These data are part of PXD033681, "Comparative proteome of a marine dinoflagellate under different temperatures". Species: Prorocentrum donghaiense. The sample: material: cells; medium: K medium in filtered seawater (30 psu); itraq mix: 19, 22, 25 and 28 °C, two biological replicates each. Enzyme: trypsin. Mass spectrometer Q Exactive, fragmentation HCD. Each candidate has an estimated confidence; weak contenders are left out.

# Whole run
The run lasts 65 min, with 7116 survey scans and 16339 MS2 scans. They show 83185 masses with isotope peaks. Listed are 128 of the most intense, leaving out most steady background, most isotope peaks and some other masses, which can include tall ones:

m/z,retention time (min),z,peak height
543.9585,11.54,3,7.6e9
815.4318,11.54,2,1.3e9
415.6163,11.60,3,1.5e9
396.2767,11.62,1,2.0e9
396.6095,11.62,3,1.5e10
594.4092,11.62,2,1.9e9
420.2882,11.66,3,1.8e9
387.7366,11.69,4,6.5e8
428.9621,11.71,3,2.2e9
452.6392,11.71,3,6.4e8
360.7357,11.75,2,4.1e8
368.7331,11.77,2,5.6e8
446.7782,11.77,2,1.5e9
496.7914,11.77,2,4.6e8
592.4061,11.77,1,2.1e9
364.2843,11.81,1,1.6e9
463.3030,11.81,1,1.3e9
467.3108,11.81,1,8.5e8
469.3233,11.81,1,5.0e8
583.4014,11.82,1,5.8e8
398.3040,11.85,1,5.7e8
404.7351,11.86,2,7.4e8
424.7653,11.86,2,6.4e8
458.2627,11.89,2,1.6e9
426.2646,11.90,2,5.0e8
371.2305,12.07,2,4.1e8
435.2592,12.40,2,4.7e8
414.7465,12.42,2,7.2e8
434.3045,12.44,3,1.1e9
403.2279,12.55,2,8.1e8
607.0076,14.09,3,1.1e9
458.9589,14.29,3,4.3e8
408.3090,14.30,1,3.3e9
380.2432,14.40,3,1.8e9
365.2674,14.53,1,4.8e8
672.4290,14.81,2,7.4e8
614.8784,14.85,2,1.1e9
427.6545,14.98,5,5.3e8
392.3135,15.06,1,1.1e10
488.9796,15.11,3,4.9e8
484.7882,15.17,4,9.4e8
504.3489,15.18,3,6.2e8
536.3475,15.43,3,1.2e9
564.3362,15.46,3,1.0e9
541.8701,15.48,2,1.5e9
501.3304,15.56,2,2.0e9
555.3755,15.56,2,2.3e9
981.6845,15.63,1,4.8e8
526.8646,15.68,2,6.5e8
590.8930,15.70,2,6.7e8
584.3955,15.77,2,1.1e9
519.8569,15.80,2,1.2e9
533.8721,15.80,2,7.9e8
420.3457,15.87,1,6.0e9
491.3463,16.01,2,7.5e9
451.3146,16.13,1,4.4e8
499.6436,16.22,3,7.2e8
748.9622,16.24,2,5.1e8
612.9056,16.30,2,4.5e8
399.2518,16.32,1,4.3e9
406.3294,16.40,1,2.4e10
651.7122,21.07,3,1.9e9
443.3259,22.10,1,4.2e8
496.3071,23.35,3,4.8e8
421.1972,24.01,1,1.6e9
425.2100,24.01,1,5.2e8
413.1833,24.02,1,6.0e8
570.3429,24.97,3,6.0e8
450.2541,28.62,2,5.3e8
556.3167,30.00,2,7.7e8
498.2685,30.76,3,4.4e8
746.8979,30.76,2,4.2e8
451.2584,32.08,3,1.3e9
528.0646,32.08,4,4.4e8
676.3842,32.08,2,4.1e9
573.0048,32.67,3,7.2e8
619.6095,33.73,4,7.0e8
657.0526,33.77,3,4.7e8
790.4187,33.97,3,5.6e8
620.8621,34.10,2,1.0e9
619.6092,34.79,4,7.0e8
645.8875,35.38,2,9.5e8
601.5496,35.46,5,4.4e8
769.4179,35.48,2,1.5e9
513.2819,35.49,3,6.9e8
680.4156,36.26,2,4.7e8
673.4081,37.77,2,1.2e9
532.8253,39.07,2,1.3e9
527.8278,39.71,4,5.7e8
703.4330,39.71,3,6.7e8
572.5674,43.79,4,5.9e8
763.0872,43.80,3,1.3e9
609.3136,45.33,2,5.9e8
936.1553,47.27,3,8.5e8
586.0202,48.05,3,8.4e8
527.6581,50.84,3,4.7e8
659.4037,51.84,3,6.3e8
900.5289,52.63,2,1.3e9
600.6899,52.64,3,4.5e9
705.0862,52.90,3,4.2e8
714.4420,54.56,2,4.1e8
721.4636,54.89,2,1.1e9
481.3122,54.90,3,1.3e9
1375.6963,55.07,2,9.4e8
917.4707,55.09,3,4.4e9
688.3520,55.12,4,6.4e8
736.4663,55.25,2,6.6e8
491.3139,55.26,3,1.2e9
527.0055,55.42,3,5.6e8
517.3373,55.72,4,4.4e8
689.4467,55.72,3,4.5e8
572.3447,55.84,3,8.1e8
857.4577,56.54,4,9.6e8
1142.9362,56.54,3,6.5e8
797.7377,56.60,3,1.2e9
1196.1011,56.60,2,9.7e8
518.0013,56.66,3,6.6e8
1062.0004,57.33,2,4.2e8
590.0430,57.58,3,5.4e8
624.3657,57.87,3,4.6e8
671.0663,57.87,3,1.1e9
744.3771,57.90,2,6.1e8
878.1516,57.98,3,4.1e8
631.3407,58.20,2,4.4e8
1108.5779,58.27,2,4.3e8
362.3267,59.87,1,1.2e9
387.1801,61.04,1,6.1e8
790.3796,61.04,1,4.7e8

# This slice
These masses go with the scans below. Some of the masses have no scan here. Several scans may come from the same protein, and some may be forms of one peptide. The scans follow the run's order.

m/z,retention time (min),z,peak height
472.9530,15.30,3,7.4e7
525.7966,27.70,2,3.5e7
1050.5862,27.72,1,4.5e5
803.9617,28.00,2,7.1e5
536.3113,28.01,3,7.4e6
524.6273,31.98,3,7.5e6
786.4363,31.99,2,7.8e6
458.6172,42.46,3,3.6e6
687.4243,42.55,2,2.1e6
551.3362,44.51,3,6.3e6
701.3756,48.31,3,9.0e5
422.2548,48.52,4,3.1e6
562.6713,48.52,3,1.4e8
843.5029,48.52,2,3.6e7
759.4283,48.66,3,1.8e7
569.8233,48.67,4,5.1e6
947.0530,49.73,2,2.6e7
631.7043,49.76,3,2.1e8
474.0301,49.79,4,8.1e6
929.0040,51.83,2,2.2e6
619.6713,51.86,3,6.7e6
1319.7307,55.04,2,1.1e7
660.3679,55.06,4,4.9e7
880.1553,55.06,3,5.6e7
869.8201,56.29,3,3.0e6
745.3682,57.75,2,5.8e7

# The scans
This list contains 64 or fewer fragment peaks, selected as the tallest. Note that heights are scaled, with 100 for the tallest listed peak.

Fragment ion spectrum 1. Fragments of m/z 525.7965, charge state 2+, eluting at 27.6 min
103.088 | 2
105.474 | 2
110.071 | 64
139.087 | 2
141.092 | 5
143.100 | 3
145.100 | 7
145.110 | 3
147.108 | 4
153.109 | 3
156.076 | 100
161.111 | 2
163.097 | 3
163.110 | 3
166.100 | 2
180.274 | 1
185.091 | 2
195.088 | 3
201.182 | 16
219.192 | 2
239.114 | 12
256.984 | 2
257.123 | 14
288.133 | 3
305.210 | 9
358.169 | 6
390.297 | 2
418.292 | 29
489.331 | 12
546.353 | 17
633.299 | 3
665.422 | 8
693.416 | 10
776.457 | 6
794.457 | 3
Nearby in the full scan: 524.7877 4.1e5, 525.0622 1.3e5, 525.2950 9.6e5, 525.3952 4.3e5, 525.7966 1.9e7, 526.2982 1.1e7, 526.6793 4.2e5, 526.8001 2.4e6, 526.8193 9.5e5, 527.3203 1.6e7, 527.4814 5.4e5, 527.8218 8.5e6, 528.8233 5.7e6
Fragment matches: 156.076 is y1 +H; 257.123 is y2 +T; 358.169 is y3 +T; 633.299 is y6 +AGF; 418.292 is b1 +(+304.21)-I; 489.331 is b2 +A; 546.353 is b3 +G; 693.416 is b4 +F; 794.457 is b5 +T; 239.114 is y2-18; 776.457 is b5-18; 390.297 is a1; 665.422 is a4; 110.071 is immonium H; 305.210 is tag ion
Peptide call: (+304.21)-IAGFTTH (0.99)
From: 40S ribosomal protein S17 (PCOR1329_LOCUS47465, A0ABN9UD53, Prorocentrum cordatum)

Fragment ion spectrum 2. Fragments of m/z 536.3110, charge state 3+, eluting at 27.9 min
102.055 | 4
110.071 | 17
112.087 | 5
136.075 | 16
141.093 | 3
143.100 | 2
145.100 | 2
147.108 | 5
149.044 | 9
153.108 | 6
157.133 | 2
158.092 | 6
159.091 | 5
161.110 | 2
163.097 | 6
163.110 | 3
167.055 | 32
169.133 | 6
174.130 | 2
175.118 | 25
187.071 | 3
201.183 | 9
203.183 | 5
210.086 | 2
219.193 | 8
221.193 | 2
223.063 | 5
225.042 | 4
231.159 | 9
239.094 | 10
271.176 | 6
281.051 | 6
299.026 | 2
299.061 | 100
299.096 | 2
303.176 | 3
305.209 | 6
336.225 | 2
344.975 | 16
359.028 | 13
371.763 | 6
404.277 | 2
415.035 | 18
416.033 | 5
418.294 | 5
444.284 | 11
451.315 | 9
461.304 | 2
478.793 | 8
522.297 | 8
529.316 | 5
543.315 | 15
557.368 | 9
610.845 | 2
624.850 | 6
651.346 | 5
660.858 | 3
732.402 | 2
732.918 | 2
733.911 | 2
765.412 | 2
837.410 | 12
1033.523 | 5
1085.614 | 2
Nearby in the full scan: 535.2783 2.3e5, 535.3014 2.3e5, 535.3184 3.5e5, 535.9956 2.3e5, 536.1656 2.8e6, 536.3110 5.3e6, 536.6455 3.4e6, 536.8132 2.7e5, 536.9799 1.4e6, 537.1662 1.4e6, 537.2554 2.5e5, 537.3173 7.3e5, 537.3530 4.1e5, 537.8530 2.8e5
Fragment matches: 175.118 is y1 +R; 522.297 is y4 +YAI; 651.346 is y5 +E; 837.410 is y7 +GE; 1033.523 is y9 +PV; 231.159 is b1^2+ +(+304.21)-R; 336.225 is b3^2+ +LP; 478.793 is b6^2+ +VGE; 1085.614 is b7 +E; 543.315 is b7^2+; 624.850 is b8^2+ +Y; 158.092 is y1-17; 271.176 is y2-17; 557.368 is b2-17; 102.055 is immonium E; 112.087 is immonium R-17; 136.075 is immonium Y; 305.209 is tag ion
Peptide call: (+304.21)-RLPVGEEYAIR (0.99)
From: Uncharacterized protein (PCOR1329_LOCUS56547, A0ABN9VBN3, Prorocentrum cordatum)

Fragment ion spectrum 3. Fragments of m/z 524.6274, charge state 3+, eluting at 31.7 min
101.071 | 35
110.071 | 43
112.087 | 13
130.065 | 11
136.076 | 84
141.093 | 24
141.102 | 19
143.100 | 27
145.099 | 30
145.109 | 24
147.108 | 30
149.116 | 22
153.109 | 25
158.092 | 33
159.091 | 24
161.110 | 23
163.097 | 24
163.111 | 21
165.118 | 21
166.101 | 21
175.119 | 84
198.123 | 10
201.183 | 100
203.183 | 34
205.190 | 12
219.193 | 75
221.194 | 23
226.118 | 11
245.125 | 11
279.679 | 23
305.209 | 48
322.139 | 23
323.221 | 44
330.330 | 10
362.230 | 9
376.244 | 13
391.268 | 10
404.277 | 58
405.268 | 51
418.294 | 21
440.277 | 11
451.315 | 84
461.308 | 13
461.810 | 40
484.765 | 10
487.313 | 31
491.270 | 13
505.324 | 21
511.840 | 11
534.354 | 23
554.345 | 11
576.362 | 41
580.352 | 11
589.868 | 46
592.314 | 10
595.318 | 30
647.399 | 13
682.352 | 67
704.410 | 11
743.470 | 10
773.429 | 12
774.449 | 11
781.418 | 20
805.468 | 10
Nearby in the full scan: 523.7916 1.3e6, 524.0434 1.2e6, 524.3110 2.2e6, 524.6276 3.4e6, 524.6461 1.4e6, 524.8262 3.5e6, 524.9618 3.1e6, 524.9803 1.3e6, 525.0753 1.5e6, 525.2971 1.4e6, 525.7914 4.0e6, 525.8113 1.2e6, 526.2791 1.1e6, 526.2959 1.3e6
Fragment matches: 175.119 is y1 +R; 595.318 is y5; 682.352 is y6 +S; 781.418 is y7 +V; 404.277 is b1 +(+304.21)-V; 505.324 is b2 +T; 576.362 is b3 +A; 647.399 is b4 +A; 704.410 is b5 +G; 158.092 is y1-17; 245.125 is y2-17; 487.313 is b2-18; 773.429 is b6-18; 322.139 is SAY internal; 112.087 is immonium R-17; 136.076 is immonium Y; 305.209 is tag ion
Peptide call: (+304.21)-VTAAGSVSAYVSR (0.99)
From: DNA/RNA-binding protein Alba-like domain-containing protein (PCOR1329_LOCUS14942, A0ABN9QU43, Prorocentrum cordatum)

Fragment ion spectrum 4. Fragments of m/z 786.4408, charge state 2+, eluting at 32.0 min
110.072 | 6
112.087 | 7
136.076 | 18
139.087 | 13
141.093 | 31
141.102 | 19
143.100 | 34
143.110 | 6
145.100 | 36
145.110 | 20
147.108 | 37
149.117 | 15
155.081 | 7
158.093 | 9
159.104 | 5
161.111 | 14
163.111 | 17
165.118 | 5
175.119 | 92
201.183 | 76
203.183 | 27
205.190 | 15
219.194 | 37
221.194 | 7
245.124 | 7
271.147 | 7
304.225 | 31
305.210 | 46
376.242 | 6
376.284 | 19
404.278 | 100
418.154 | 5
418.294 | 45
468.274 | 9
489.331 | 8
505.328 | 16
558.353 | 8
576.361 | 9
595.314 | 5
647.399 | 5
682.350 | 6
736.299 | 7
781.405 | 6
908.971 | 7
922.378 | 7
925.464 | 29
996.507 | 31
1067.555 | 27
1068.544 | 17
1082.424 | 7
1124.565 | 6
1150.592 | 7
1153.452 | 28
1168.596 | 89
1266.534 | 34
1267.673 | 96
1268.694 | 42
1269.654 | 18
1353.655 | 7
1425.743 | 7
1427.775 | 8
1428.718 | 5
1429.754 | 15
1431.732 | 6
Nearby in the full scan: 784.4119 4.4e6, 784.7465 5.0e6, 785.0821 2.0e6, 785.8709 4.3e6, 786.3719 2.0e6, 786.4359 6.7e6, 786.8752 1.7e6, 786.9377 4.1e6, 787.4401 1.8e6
Same neutral mass as scan 3, in a different charge state and at about the same time. Recurring here: scan 3's b1, b2, b3, b4, y1, y5, y6 and y7.
Fragment matches: 175.119 is y1 +R; 595.314 is y5; 682.350 is y6 +S; 781.405 is y7 +V; 925.464 is y9 +GS; 996.507 is y10 +A; 1067.555 is y11 +A; 1168.596 is y12 +T; 404.278 is b1 +(+304.21)-V; 505.328 is b2 +T; 576.361 is b3 +A; 647.399 is b4 +A; 158.093 is y1-17; 245.124 is y2-17; 1150.592 is y12-18; 558.353 is b3-18; 376.284 is a1; 112.087 is immonium R-17; 136.076 is immonium Y; 305.210 is tag ion
Peptide call: (+304.21)-VTAAGSVSAYVSR (0.90)
From: DNA/RNA-binding protein Alba-like domain-containing protein (PCOR1329_LOCUS14942, A0ABN9QU43, Prorocentrum cordatum)

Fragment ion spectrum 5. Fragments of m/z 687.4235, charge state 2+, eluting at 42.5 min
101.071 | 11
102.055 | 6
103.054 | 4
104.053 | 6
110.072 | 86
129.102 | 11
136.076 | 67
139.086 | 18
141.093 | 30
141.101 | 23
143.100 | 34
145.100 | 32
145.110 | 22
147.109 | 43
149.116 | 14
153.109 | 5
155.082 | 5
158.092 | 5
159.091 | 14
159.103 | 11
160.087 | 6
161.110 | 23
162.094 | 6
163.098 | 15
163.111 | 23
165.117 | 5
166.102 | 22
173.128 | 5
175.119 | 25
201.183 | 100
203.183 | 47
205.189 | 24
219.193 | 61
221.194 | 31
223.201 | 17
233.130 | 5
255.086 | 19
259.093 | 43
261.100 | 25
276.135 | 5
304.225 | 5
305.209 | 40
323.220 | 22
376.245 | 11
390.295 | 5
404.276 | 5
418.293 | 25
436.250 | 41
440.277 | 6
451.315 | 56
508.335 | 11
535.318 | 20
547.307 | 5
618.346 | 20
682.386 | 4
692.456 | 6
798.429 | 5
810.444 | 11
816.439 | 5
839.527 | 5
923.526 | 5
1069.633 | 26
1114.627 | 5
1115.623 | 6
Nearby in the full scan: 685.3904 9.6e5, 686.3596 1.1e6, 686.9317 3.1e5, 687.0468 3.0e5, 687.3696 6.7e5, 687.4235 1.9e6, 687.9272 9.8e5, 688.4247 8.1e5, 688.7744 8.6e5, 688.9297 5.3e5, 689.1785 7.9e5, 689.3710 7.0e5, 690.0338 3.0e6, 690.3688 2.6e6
Fragment matches: 451.315 is y1 +K(+304.21); 692.456 is y4 +AGI; 839.527 is y5 +F; 436.250 is b1 +(+304.21)-M; 535.318 is b2 +V; 682.386 is b3 +F; 810.444 is b5 +AG; 923.526 is b6 +I; 104.053 is immonium M; 305.209 is tag ion
Peptide call: (+304.21)-MVFAGIK(+304.21) (0.90)
From: Cytochrome c domain-containing protein (PCOR1329_LOCUS83204, A0ABN9Y7E7, Prorocentrum cordatum)

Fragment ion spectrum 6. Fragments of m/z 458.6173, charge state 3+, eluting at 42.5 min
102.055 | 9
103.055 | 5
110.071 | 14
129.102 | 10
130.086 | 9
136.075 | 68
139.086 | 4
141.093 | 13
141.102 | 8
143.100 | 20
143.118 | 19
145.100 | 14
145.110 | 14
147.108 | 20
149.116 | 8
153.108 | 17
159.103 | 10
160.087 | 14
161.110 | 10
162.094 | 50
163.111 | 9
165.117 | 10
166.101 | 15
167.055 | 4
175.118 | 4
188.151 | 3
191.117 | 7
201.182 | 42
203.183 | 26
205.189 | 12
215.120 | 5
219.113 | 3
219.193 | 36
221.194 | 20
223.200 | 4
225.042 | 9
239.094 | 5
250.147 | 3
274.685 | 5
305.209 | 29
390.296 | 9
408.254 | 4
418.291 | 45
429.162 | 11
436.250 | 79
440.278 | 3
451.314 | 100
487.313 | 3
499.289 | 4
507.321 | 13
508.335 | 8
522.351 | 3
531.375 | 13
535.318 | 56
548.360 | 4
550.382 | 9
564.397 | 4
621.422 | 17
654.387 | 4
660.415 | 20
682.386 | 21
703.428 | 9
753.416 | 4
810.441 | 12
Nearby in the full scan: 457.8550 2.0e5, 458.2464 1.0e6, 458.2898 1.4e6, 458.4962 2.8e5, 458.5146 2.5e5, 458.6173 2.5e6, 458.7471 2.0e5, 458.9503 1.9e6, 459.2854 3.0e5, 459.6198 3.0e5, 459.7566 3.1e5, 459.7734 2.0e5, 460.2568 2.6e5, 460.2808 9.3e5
The same neutral mass as scan 5, in a different charge state and at about the same time. The peaks in common include scan 5's b1, b2, b3, b5 and y1.
Fragment matches: 451.314 is y1 +K(+304.21); 564.397 is y2 +I; 621.422 is y3 +G; 436.250 is b1 +(+304.21)-M; 535.318 is b2 +V; 682.386 is b3 +F; 753.416 is b4 +A; 810.441 is b5 +G; 408.254 is a1; 507.321 is a2; 654.387 is a3; 305.209 is tag ion
Peptide call: (+304.21)-MVFAGIK(+304.21) (0.99)
From: Cytochrome c domain-containing protein (PCOR1329_LOCUS83204, A0ABN9Y7E7, Prorocentrum cordatum)

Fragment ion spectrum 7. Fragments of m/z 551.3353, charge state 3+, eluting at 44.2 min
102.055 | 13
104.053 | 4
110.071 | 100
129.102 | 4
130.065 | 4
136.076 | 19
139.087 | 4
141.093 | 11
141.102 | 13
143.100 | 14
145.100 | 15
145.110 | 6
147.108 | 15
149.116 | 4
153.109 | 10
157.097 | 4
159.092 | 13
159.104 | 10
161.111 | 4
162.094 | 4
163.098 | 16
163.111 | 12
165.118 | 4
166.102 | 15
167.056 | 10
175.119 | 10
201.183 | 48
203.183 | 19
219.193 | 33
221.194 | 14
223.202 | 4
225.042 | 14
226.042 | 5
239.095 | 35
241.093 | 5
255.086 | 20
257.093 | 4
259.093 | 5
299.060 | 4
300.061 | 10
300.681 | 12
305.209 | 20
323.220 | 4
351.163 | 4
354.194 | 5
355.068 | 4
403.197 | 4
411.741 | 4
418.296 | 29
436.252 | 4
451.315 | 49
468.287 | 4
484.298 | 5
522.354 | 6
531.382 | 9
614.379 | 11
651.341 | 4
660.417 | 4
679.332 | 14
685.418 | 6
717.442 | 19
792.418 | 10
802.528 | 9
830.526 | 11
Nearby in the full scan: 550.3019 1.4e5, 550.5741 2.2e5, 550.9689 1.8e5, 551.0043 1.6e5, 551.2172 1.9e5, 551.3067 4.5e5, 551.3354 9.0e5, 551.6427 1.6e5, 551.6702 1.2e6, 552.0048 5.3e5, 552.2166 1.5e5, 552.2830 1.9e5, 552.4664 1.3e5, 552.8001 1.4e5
Fragment matches: 451.315 is y1 +K(+304.21); 614.379 is y2 +Y; 685.418 is y3 +A; 411.741 is y4^2+ +H; 468.287 is y5^2+ +L; 418.296 is b1 +(+304.21)-I; 531.382 is b2 +L; 660.417 is b3 +E; 717.442 is b4 +G; 830.526 is b5 +L; 484.298 is b6^2+ +H; 802.528 is a5; 102.055 is immonium E; 110.071 is immonium H; 136.076 is immonium Y; 305.209 is tag ion
Peptide call: (+304.21)-ILEGLHAYK(+304.21) (0.99)
From: Uncharacterized protein (PCOR1329_LOCUS6440, A0ABN9PYR0, Prorocentrum cordatum)

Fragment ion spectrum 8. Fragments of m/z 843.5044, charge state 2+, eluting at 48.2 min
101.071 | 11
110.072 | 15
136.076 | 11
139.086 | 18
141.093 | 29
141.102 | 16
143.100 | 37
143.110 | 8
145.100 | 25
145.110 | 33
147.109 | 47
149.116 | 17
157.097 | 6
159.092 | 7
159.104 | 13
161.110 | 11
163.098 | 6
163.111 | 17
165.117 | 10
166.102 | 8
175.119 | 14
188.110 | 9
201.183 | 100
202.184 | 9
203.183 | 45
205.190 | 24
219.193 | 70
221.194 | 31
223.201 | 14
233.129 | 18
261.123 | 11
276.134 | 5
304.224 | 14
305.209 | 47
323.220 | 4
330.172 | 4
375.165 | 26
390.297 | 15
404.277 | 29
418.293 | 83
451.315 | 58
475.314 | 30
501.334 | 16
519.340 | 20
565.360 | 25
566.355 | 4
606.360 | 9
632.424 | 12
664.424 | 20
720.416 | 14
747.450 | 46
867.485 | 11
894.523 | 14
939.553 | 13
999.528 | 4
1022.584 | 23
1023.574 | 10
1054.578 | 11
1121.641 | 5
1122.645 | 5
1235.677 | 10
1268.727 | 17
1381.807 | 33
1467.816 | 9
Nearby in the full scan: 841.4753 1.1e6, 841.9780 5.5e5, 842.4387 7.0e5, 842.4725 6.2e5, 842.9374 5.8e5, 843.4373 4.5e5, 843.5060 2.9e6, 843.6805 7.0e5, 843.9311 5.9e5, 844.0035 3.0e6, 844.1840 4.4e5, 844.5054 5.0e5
Fragment matches: 451.315 is y1 +K(+304.21); 565.360 is y2 +N; 664.424 is y3 +V; 939.553 is y5 +FQ; 1054.578 is y6 +D; 418.293 is b1 +(+304.21)-L; 519.340 is b2 +T; 632.424 is b3 +L; 747.450 is b4 +D; 894.523 is b5 +F; 1022.584 is b6 +Q; 1121.641 is b7 +V; 1235.677 is b8 +N; 501.334 is b2-18; 390.297 is a1; 101.071 is immonium Q; 305.209 is tag ion; 1122.645 is b7 iso1
Peptide call: (+304.21)-LTLDFQVNK(+304.21) (0.99)
From: 40S ribosomal protein S17 (PCOR1329_LOCUS47465, A0ABN9UD53, Prorocentrum cordatum)

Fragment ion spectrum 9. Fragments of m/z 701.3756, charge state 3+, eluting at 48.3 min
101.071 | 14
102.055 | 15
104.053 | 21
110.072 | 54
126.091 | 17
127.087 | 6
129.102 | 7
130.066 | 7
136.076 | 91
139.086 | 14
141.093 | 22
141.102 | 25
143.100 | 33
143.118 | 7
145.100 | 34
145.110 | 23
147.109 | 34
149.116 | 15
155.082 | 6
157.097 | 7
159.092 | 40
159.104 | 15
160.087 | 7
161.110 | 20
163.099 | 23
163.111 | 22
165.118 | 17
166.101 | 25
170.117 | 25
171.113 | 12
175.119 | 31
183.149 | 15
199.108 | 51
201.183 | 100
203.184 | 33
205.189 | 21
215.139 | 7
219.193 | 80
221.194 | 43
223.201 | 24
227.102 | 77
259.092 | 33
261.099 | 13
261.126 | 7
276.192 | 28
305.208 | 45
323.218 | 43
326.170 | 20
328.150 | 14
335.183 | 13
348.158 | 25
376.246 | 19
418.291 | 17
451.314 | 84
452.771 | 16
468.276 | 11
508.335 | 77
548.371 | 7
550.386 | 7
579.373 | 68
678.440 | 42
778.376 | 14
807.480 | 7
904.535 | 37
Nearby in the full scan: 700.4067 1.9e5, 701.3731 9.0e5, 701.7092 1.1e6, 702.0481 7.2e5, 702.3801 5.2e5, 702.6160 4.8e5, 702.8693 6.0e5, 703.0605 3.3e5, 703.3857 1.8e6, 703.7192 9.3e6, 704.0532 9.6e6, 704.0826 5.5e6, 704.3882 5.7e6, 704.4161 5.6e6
Fragment matches: 451.314 is y1 +K(+304.21); 508.335 is y2 +G; 579.373 is y3 +A; 678.440 is y4 +V; 807.480 is y5 +E; 904.535 is y6 +P; 452.771 is y6^2+; 348.158 is b3 +ISM(+15.99); 468.276 is b5-64; 326.170 is PEV internal; 328.150 is TPE internal; 102.055 is immonium E; 104.053 is immonium M; 136.076 is immonium Y; 305.208 is tag ion
Peptide call: ISM(+15.99)LATMGYITPEVAGK(+304.21) (0.80); else ISMLATM(+15.99)GYITPEVAGK(+304.21) (0.05)
From: a variant or close relative of Uncharacterized protein (PCOR1329_LOCUS16203, A0ABN9R5W7, Prorocentrum cordatum)

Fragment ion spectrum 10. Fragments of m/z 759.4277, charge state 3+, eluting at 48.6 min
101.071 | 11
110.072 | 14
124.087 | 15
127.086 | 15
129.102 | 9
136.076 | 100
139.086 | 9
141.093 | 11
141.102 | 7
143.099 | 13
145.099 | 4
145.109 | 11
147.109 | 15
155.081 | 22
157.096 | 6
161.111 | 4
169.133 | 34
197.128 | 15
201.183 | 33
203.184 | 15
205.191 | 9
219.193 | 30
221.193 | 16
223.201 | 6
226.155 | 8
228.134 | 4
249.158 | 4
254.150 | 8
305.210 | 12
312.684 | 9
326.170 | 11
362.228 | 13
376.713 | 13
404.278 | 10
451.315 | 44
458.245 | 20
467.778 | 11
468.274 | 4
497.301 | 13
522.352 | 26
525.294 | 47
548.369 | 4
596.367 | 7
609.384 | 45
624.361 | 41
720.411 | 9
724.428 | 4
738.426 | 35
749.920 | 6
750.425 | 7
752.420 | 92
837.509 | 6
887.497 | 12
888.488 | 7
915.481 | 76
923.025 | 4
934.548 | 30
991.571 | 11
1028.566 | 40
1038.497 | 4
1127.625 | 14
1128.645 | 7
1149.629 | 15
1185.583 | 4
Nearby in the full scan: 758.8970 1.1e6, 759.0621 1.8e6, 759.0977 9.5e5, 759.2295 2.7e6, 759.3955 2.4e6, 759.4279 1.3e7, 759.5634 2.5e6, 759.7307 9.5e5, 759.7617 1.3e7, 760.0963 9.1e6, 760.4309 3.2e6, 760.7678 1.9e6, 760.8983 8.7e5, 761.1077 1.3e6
Fragment matches: 451.315 is y1 +K(+304.21); 522.352 is y2 +A; 609.384 is y3 +S; 738.426 is y4 +E; 934.548 is y6 +PV; 467.778 is y6^2+; 991.571 is y7 +G; 1149.629 is y9 +GT; 362.228 is b1 +(+304.21)-G; 525.294 is b2 +Y; 624.361 is b3 +V; 752.420 is b4 +Q; 915.481 is b5 +Y; 1028.566 is b6 +I; 1127.625 is b7 +V; 720.411 is y4-18; 497.301 is a2; 596.367 is a3; 724.428 is a4; 127.086 is GP-28 internal; 129.102 is VG-28 internal; 155.081 is GP internal; 157.096 is VG internal; 169.133 is PV-28 internal; 197.128 is PV internal; 228.134 is VQ internal; 254.150 is GPV internal; 326.170 is PVE internal; 101.071 is immonium Q; 136.076 is immonium Y; 305.210 is tag ion
Peptide call: (+304.21)-GYVQYIVGTGPVESAK(+304.21) (0.99)
From: DUF2470 domain-containing protein (PCOR1329_LOCUS35794, A0ABN9T6S9, Prorocentrum cordatum)

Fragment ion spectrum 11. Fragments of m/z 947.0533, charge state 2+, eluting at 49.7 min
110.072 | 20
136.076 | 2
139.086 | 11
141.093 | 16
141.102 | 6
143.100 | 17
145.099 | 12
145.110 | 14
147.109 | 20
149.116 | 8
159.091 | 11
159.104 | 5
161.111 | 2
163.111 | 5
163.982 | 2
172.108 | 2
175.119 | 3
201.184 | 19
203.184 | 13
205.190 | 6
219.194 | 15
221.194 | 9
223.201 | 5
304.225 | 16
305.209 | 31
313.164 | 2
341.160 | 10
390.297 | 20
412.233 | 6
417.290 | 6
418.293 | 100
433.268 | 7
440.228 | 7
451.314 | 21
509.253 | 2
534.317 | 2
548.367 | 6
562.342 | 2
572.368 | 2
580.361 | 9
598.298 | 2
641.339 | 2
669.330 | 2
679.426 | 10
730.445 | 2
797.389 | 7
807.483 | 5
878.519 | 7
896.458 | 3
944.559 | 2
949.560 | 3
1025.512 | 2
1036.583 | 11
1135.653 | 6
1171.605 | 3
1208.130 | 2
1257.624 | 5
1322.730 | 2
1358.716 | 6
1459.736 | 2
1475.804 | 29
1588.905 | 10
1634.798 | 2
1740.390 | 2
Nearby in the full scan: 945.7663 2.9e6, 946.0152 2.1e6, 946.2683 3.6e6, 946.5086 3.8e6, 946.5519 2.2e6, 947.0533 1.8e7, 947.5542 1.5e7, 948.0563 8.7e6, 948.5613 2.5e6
Fragment matches: 451.314 is y1 +K(+304.21); 580.361 is y2 +E; 679.426 is y3 +V; 807.483 is y4 +Q; 878.519 is y5 +A; 949.560 is y6 +A; 1036.583 is y7 +S; 1135.653 is y8 +V; 1475.804 is y11 +PGW; 418.293 is b1 +(+304.21)-L; 572.368 is b3 +PG; 944.559 is b6 +WVS; 562.342 is y2-18; 390.297 is a1; 341.160 is PGW internal; 440.228 is PGWV internal; 598.298 is PGWVSA internal; 159.091 is immonium W; 305.209 is tag ion
Peptide call: (+304.21)-LPGWVSAAQVEK(+304.21) (0.99)
From: Uncharacterized protein (PCOR1329_LOCUS83085, A0ABN9YA23, Prorocentrum cordatum)

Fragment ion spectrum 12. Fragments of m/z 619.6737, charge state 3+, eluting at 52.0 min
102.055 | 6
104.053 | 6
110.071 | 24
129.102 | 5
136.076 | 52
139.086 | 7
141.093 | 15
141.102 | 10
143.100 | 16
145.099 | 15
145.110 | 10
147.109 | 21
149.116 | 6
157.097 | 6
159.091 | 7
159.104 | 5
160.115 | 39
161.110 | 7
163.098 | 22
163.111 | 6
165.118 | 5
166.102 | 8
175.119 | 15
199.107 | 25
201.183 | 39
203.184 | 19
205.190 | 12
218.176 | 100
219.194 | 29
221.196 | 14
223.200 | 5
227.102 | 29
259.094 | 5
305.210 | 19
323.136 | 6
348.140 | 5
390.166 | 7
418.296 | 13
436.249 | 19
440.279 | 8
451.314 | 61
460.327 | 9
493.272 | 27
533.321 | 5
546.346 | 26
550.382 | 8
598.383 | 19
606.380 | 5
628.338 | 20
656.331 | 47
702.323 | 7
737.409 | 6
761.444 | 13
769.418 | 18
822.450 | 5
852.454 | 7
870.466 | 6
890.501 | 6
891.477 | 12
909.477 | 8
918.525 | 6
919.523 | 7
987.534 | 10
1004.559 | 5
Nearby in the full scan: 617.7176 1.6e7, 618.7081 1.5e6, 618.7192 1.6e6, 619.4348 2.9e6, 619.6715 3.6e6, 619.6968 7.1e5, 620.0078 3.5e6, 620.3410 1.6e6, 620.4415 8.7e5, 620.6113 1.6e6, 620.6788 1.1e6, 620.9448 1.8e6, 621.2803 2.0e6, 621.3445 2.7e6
Fragment matches: 451.314 is y1 +K(+304.21); 761.444 is y3 +FY; 890.501 is y4 +E; 987.534 is y5 +P; 436.249 is b1 +(+304.21)-M; 493.272 is b2 +G; 656.331 is b3 +Y; 769.418 is b4 +I; 870.466 is b5 +T; 852.454 is b5-18; 628.338 is a3; 102.055 is immonium E; 104.053 is immonium M; 136.076 is immonium Y; 305.210 is tag ion
Peptide call: (+304.21)-MGYITPEFYK(+304.21) (0.98)
From: a variant or close relative of Uncharacterized protein (PCOR1329_LOCUS16203, A0ABN9R5W7, Prorocentrum cordatum)

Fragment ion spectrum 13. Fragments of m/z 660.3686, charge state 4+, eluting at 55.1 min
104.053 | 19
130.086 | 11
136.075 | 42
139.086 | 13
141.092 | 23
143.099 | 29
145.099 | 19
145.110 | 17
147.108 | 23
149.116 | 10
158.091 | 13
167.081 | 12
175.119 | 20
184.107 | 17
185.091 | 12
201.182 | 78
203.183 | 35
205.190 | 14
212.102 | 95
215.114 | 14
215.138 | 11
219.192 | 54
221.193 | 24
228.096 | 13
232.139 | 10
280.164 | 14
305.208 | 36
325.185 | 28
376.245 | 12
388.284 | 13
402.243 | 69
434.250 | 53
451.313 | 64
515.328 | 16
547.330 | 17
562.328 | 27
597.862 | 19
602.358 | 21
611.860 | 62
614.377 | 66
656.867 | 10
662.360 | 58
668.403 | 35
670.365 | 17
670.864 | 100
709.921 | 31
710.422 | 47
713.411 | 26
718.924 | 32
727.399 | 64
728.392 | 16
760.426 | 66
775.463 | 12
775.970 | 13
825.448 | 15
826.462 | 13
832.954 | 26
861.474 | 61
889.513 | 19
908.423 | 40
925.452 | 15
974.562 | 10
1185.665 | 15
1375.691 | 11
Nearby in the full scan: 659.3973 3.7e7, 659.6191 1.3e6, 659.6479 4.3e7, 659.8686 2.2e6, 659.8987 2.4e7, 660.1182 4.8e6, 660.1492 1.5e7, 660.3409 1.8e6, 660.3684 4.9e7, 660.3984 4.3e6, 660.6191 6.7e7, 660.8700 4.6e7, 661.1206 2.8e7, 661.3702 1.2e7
Fragment matches: 175.119 is y1 +R; 232.139 is y2 +G; 402.243 is y4 +GL; 515.328 is y5 +L; 602.358 is y6 +S; 760.426 is y8 +TG; 861.474 is y9 +T; 974.562 is y10 +I; 1185.665 is y12 +PN; 434.250 is b1 +(+304.21)-E; 547.330 is b2 +L; 662.360 is b3 +D; 908.423 is b5 +MD; 670.864 is b6^2+ +K(+304.21); 727.399 is b7^2+ +L; 832.954 is b9^2+ +PN; 889.513 is b10^2+ +I; 158.091 is y1-17; 215.114 is y2-17; 325.185 is LPN internal; 104.053 is immonium M
Peptide call: (+304.21)-ELDMDK(+304.21)LPNITTGSLGLGR (0.99)
From: 40S ribosomal protein S17 (PCOR1329_LOCUS47465, A0ABN9UD53, Prorocentrum cordatum)

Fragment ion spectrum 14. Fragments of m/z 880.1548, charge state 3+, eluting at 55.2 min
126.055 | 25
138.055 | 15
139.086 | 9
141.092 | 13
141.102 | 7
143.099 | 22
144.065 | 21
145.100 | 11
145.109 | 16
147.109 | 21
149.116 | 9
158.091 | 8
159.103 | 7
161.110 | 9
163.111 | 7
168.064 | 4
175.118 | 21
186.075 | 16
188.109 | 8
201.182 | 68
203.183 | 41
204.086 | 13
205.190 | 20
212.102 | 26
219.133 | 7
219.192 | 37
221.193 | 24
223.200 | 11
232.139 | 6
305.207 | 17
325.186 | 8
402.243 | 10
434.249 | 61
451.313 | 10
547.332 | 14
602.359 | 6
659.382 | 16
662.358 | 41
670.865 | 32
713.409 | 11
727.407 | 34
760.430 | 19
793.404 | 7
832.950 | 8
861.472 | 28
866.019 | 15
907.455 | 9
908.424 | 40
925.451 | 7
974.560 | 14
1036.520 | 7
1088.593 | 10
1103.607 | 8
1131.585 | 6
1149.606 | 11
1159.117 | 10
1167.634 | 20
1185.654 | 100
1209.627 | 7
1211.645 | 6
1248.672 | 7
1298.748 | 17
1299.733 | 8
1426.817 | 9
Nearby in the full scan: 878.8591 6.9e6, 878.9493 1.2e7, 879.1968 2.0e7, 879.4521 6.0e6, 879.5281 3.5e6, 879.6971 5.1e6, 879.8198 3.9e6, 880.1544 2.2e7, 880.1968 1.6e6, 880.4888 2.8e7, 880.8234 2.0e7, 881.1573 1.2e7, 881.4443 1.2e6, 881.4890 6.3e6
Same neutral mass as scan 13, in a different charge state and at about the same time. The peaks in common include that scan's y1, y2, y4, y6, y8, y9, y10 and y12.
Fragment matches: 175.118 is y1 +R; 232.139 is y2 +G; 402.243 is y4 +GL; 602.359 is y6 +SL; 659.382 is y7 +G; 760.430 is y8 +T; 861.472 is y9 +T; 974.560 is y10 +I; 1088.593 is y11 +N; 1185.654 is y12 +P; 1298.748 is y13 +L; 866.019 is y14^2+ +K(+304.21); 434.249 is b1 +(+304.21)-E; 547.332 is b2 +L; 662.358 is b3 +D; 793.404 is b4 +M; 908.424 is b5 +D; 670.865 is b6^2+ +K(+304.21); 727.407 is b7^2+ +L; 832.950 is b9^2+ +PN; 158.091 is y1-17; 1167.634 is y12-18; 212.102 is PN internal; 325.186 is LPN internal
Peptide call: (+304.21)-ELDMDK(+304.21)LPNITTGSLGLGR (0.90)
From: 40S ribosomal protein S17 (PCOR1329_LOCUS47465, A0ABN9UD53, Prorocentrum cordatum)

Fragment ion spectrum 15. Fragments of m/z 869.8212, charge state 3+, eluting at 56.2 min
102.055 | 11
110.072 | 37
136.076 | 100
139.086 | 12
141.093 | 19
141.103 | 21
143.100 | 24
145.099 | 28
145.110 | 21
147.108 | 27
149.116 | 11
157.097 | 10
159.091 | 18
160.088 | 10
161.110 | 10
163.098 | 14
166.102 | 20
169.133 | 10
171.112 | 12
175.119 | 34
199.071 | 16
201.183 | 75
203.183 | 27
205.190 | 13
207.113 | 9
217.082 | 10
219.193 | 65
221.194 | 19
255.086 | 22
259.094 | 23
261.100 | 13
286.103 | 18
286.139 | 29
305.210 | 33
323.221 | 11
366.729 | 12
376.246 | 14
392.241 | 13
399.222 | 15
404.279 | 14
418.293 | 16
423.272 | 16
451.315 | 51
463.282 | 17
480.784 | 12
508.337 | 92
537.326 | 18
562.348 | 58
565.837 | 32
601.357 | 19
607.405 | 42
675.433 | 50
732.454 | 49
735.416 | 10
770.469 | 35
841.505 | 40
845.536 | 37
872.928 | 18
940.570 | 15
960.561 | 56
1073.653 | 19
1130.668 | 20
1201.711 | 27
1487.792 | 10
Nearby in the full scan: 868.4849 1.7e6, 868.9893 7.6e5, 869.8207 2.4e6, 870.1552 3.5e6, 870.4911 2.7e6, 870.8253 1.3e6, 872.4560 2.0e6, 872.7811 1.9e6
Fragment matches: 451.315 is y1 +K(+304.21); 508.337 is y2 +G; 607.405 is y3 +V; 770.469 is y4 +Y; 841.505 is y5 +A; 940.570 is y6 +V; 392.241 is b1 +(+304.21)-S; 463.282 is b2 +A; 562.348 is b3 +V; 675.433 is b4 +I; 732.454 is b5 +G; 845.536 is b6 +I; 960.561 is b7 +D; 1073.653 is b8 +L; 1130.668 is b9 +G; 1201.711 is b10 +A; 157.097 is VG internal; 171.112 is AV internal; 199.071 is SE-18 internal; 217.082 is SE internal; 286.139 is GID internal; 399.222 is IGID internal; 102.055 is immonium E; 136.076 is immonium Y; 305.210 is tag ion
Peptide call: (+304.21)-SAVIGIDLGASESYVAYVGK(+304.21) (0.99)
From: Heat shock protein 70 (PCOR1329_LOCUS77662, A0ABN9XKM0, Prorocentrum cordatum)

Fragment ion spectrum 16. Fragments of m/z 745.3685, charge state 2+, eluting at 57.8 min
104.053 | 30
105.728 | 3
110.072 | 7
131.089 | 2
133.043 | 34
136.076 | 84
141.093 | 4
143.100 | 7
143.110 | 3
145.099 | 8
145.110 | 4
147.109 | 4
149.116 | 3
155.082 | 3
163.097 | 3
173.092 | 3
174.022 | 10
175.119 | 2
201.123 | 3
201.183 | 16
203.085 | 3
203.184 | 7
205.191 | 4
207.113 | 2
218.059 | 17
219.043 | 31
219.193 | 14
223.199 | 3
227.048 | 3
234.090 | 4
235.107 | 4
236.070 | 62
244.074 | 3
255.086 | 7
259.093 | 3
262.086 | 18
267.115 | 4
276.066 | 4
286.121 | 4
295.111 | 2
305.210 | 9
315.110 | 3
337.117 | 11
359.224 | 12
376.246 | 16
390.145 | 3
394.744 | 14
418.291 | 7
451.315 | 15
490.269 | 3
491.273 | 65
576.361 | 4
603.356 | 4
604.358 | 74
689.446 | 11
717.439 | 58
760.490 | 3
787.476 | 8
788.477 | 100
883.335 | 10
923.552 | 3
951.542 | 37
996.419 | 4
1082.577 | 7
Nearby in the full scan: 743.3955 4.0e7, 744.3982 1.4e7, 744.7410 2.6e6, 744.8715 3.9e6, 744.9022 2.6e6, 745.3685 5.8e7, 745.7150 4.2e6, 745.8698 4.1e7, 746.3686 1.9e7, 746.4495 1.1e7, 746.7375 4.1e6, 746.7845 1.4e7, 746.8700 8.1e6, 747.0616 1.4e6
Fragment matches: 236.070 is y2 +C(+57.02)G; 337.117 is y3 +T; 376.246 is b1 +(+304.21)-A; 491.273 is b2 +D; 604.358 is b3 +L; 717.439 is b4 +I; 788.477 is b5 +A; 951.542 is b6 +Y; 1082.577 is b7 +M; 218.059 is y2-18; 390.145 is y4-18; 576.361 is a3; 689.446 is a4; 155.082 is AT-18 internal; 173.092 is AT internal; 203.085 is MA internal; 207.113 is AY-28 internal; 234.090 is TC(+57.02)-28 internal; 235.107 is AY internal; 244.074 is TC(+57.02)-18 internal; 262.086 is TC(+57.02) internal; 267.115 is YM-28 internal; 295.111 is YM internal; 104.053 is immonium M; 133.043 is immonium C(cam); 136.076 is immonium Y; 305.210 is tag ion
Peptide call: (+304.21)-ADLIAYMATC(+57.02)G (0.99)
From: Cytochrome c domain-containing protein (PCOR1329_LOCUS83204, A0ABN9Y7E7, Prorocentrum cordatum)

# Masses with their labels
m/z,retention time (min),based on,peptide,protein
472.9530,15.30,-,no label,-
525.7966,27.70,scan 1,(+304.21)-IAGFTTH,40S ribosomal protein S17 (A0ABN9UD53)
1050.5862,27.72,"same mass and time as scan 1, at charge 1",(+304.21)-IAGFTTH,40S ribosomal protein S17 (A0ABN9UD53)
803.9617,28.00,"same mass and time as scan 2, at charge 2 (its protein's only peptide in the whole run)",(+304.21)-RLPVGEEYAIR,Uncharacterized protein (A0ABN9VBN3) (rests on one peptide)
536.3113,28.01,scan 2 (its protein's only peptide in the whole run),(+304.21)-RLPVGEEYAIR,Uncharacterized protein (A0ABN9VBN3) (rests on one peptide)
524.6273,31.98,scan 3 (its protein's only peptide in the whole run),(+304.21)-VTAAGSVSAYVSR,DNA/RNA-binding protein Alba-like domain-containing protein (A0ABN9QU43) (rests on one peptide)
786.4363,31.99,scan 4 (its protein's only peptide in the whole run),(+304.21)-VTAAGSVSAYVSR,DNA/RNA-binding protein Alba-like domain-containing protein (A0ABN9QU43) (rests on one peptide)
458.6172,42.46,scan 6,(+304.21)-MVFAGIK(+304.21),Cytochrome c domain-containing protein (A0ABN9Y7E7)
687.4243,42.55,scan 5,(+304.21)-MVFAGIK(+304.21),Cytochrome c domain-containing protein (A0ABN9Y7E7)
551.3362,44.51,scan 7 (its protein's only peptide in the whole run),(+304.21)-ILEGLHAYK(+304.21),Uncharacterized protein (A0ABN9PYR0) (rests on one peptide)
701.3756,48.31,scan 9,ISM(+15.99)LATMGYITPEVAGK(+304.21) (site uncertain),a variant or close relative of Uncharacterized protein (A0ABN9R5W7)
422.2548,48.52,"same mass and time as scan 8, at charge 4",(+304.21)-LTLDFQVNK(+304.21),40S ribosomal protein S17 (A0ABN9UD53)
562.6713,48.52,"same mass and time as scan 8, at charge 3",(+304.21)-LTLDFQVNK(+304.21),40S ribosomal protein S17 (A0ABN9UD53)
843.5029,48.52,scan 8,(+304.21)-LTLDFQVNK(+304.21),40S ribosomal protein S17 (A0ABN9UD53)
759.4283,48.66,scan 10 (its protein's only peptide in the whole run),(+304.21)-GYVQYIVGTGPVESAK(+304.21),DUF2470 domain-containing protein (A0ABN9T6S9) (rests on one peptide)
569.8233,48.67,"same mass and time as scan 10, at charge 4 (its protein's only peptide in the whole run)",(+304.21)-GYVQYIVGTGPVESAK(+304.21),DUF2470 domain-containing protein (A0ABN9T6S9) (rests on one peptide)
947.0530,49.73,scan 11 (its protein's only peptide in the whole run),(+304.21)-LPGWVSAAQVEK(+304.21),Uncharacterized protein (A0ABN9YA23) (rests on one peptide)
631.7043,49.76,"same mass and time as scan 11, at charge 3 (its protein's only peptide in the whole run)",(+304.21)-LPGWVSAAQVEK(+304.21),Uncharacterized protein (A0ABN9YA23) (rests on one peptide)
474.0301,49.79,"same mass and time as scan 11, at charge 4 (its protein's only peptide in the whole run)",(+304.21)-LPGWVSAAQVEK(+304.21),Uncharacterized protein (A0ABN9YA23) (rests on one peptide)
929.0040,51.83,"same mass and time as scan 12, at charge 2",(+304.21)-MGYITPEFYK(+304.21),a variant or close relative of Uncharacterized protein (A0ABN9R5W7)
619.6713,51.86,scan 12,(+304.21)-MGYITPEFYK(+304.21),a variant or close relative of Uncharacterized protein (A0ABN9R5W7)
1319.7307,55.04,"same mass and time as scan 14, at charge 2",(+304.21)-ELDMDK(+304.21)LPNITTGSLGLGR,40S ribosomal protein S17 (A0ABN9UD53)
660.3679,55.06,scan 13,(+304.21)-ELDMDK(+304.21)LPNITTGSLGLGR,40S ribosomal protein S17 (A0ABN9UD53)
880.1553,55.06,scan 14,(+304.21)-ELDMDK(+304.21)LPNITTGSLGLGR,40S ribosomal protein S17 (A0ABN9UD53)
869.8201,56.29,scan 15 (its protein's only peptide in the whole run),(+304.21)-SAVIGIDLGASESYVAYVGK(+304.21),Heat shock protein 70 (A0ABN9XKM0) (rests on one peptide)
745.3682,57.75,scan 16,(+304.21)-ADLIAYMATC(+57.02)G,Cytochrome c domain-containing protein (A0ABN9Y7E7)

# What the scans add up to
- Scans 1, 8, 13 and 14: 3 peptides of 40S ribosomal protein S17 (PCOR1329_LOCUS47465, A0ABN9UD53, Prorocentrum cordatum). These scans cover residues 24-32, 50-56 and 108-126 of its 131 residues.
- Scans 5, 6 and 16: 2 peptides of Cytochrome c domain-containing protein (PCOR1329_LOCUS83204, A0ABN9Y7E7, Prorocentrum cordatum). These scans cover residues 936-942 and 948-958 of its 958 residues.
- Scans 9 and 12: 2 peptides of Uncharacterized protein (PCOR1329_LOCUS16203, A0ABN9R5W7, Prorocentrum cordatum) or of its close relatives.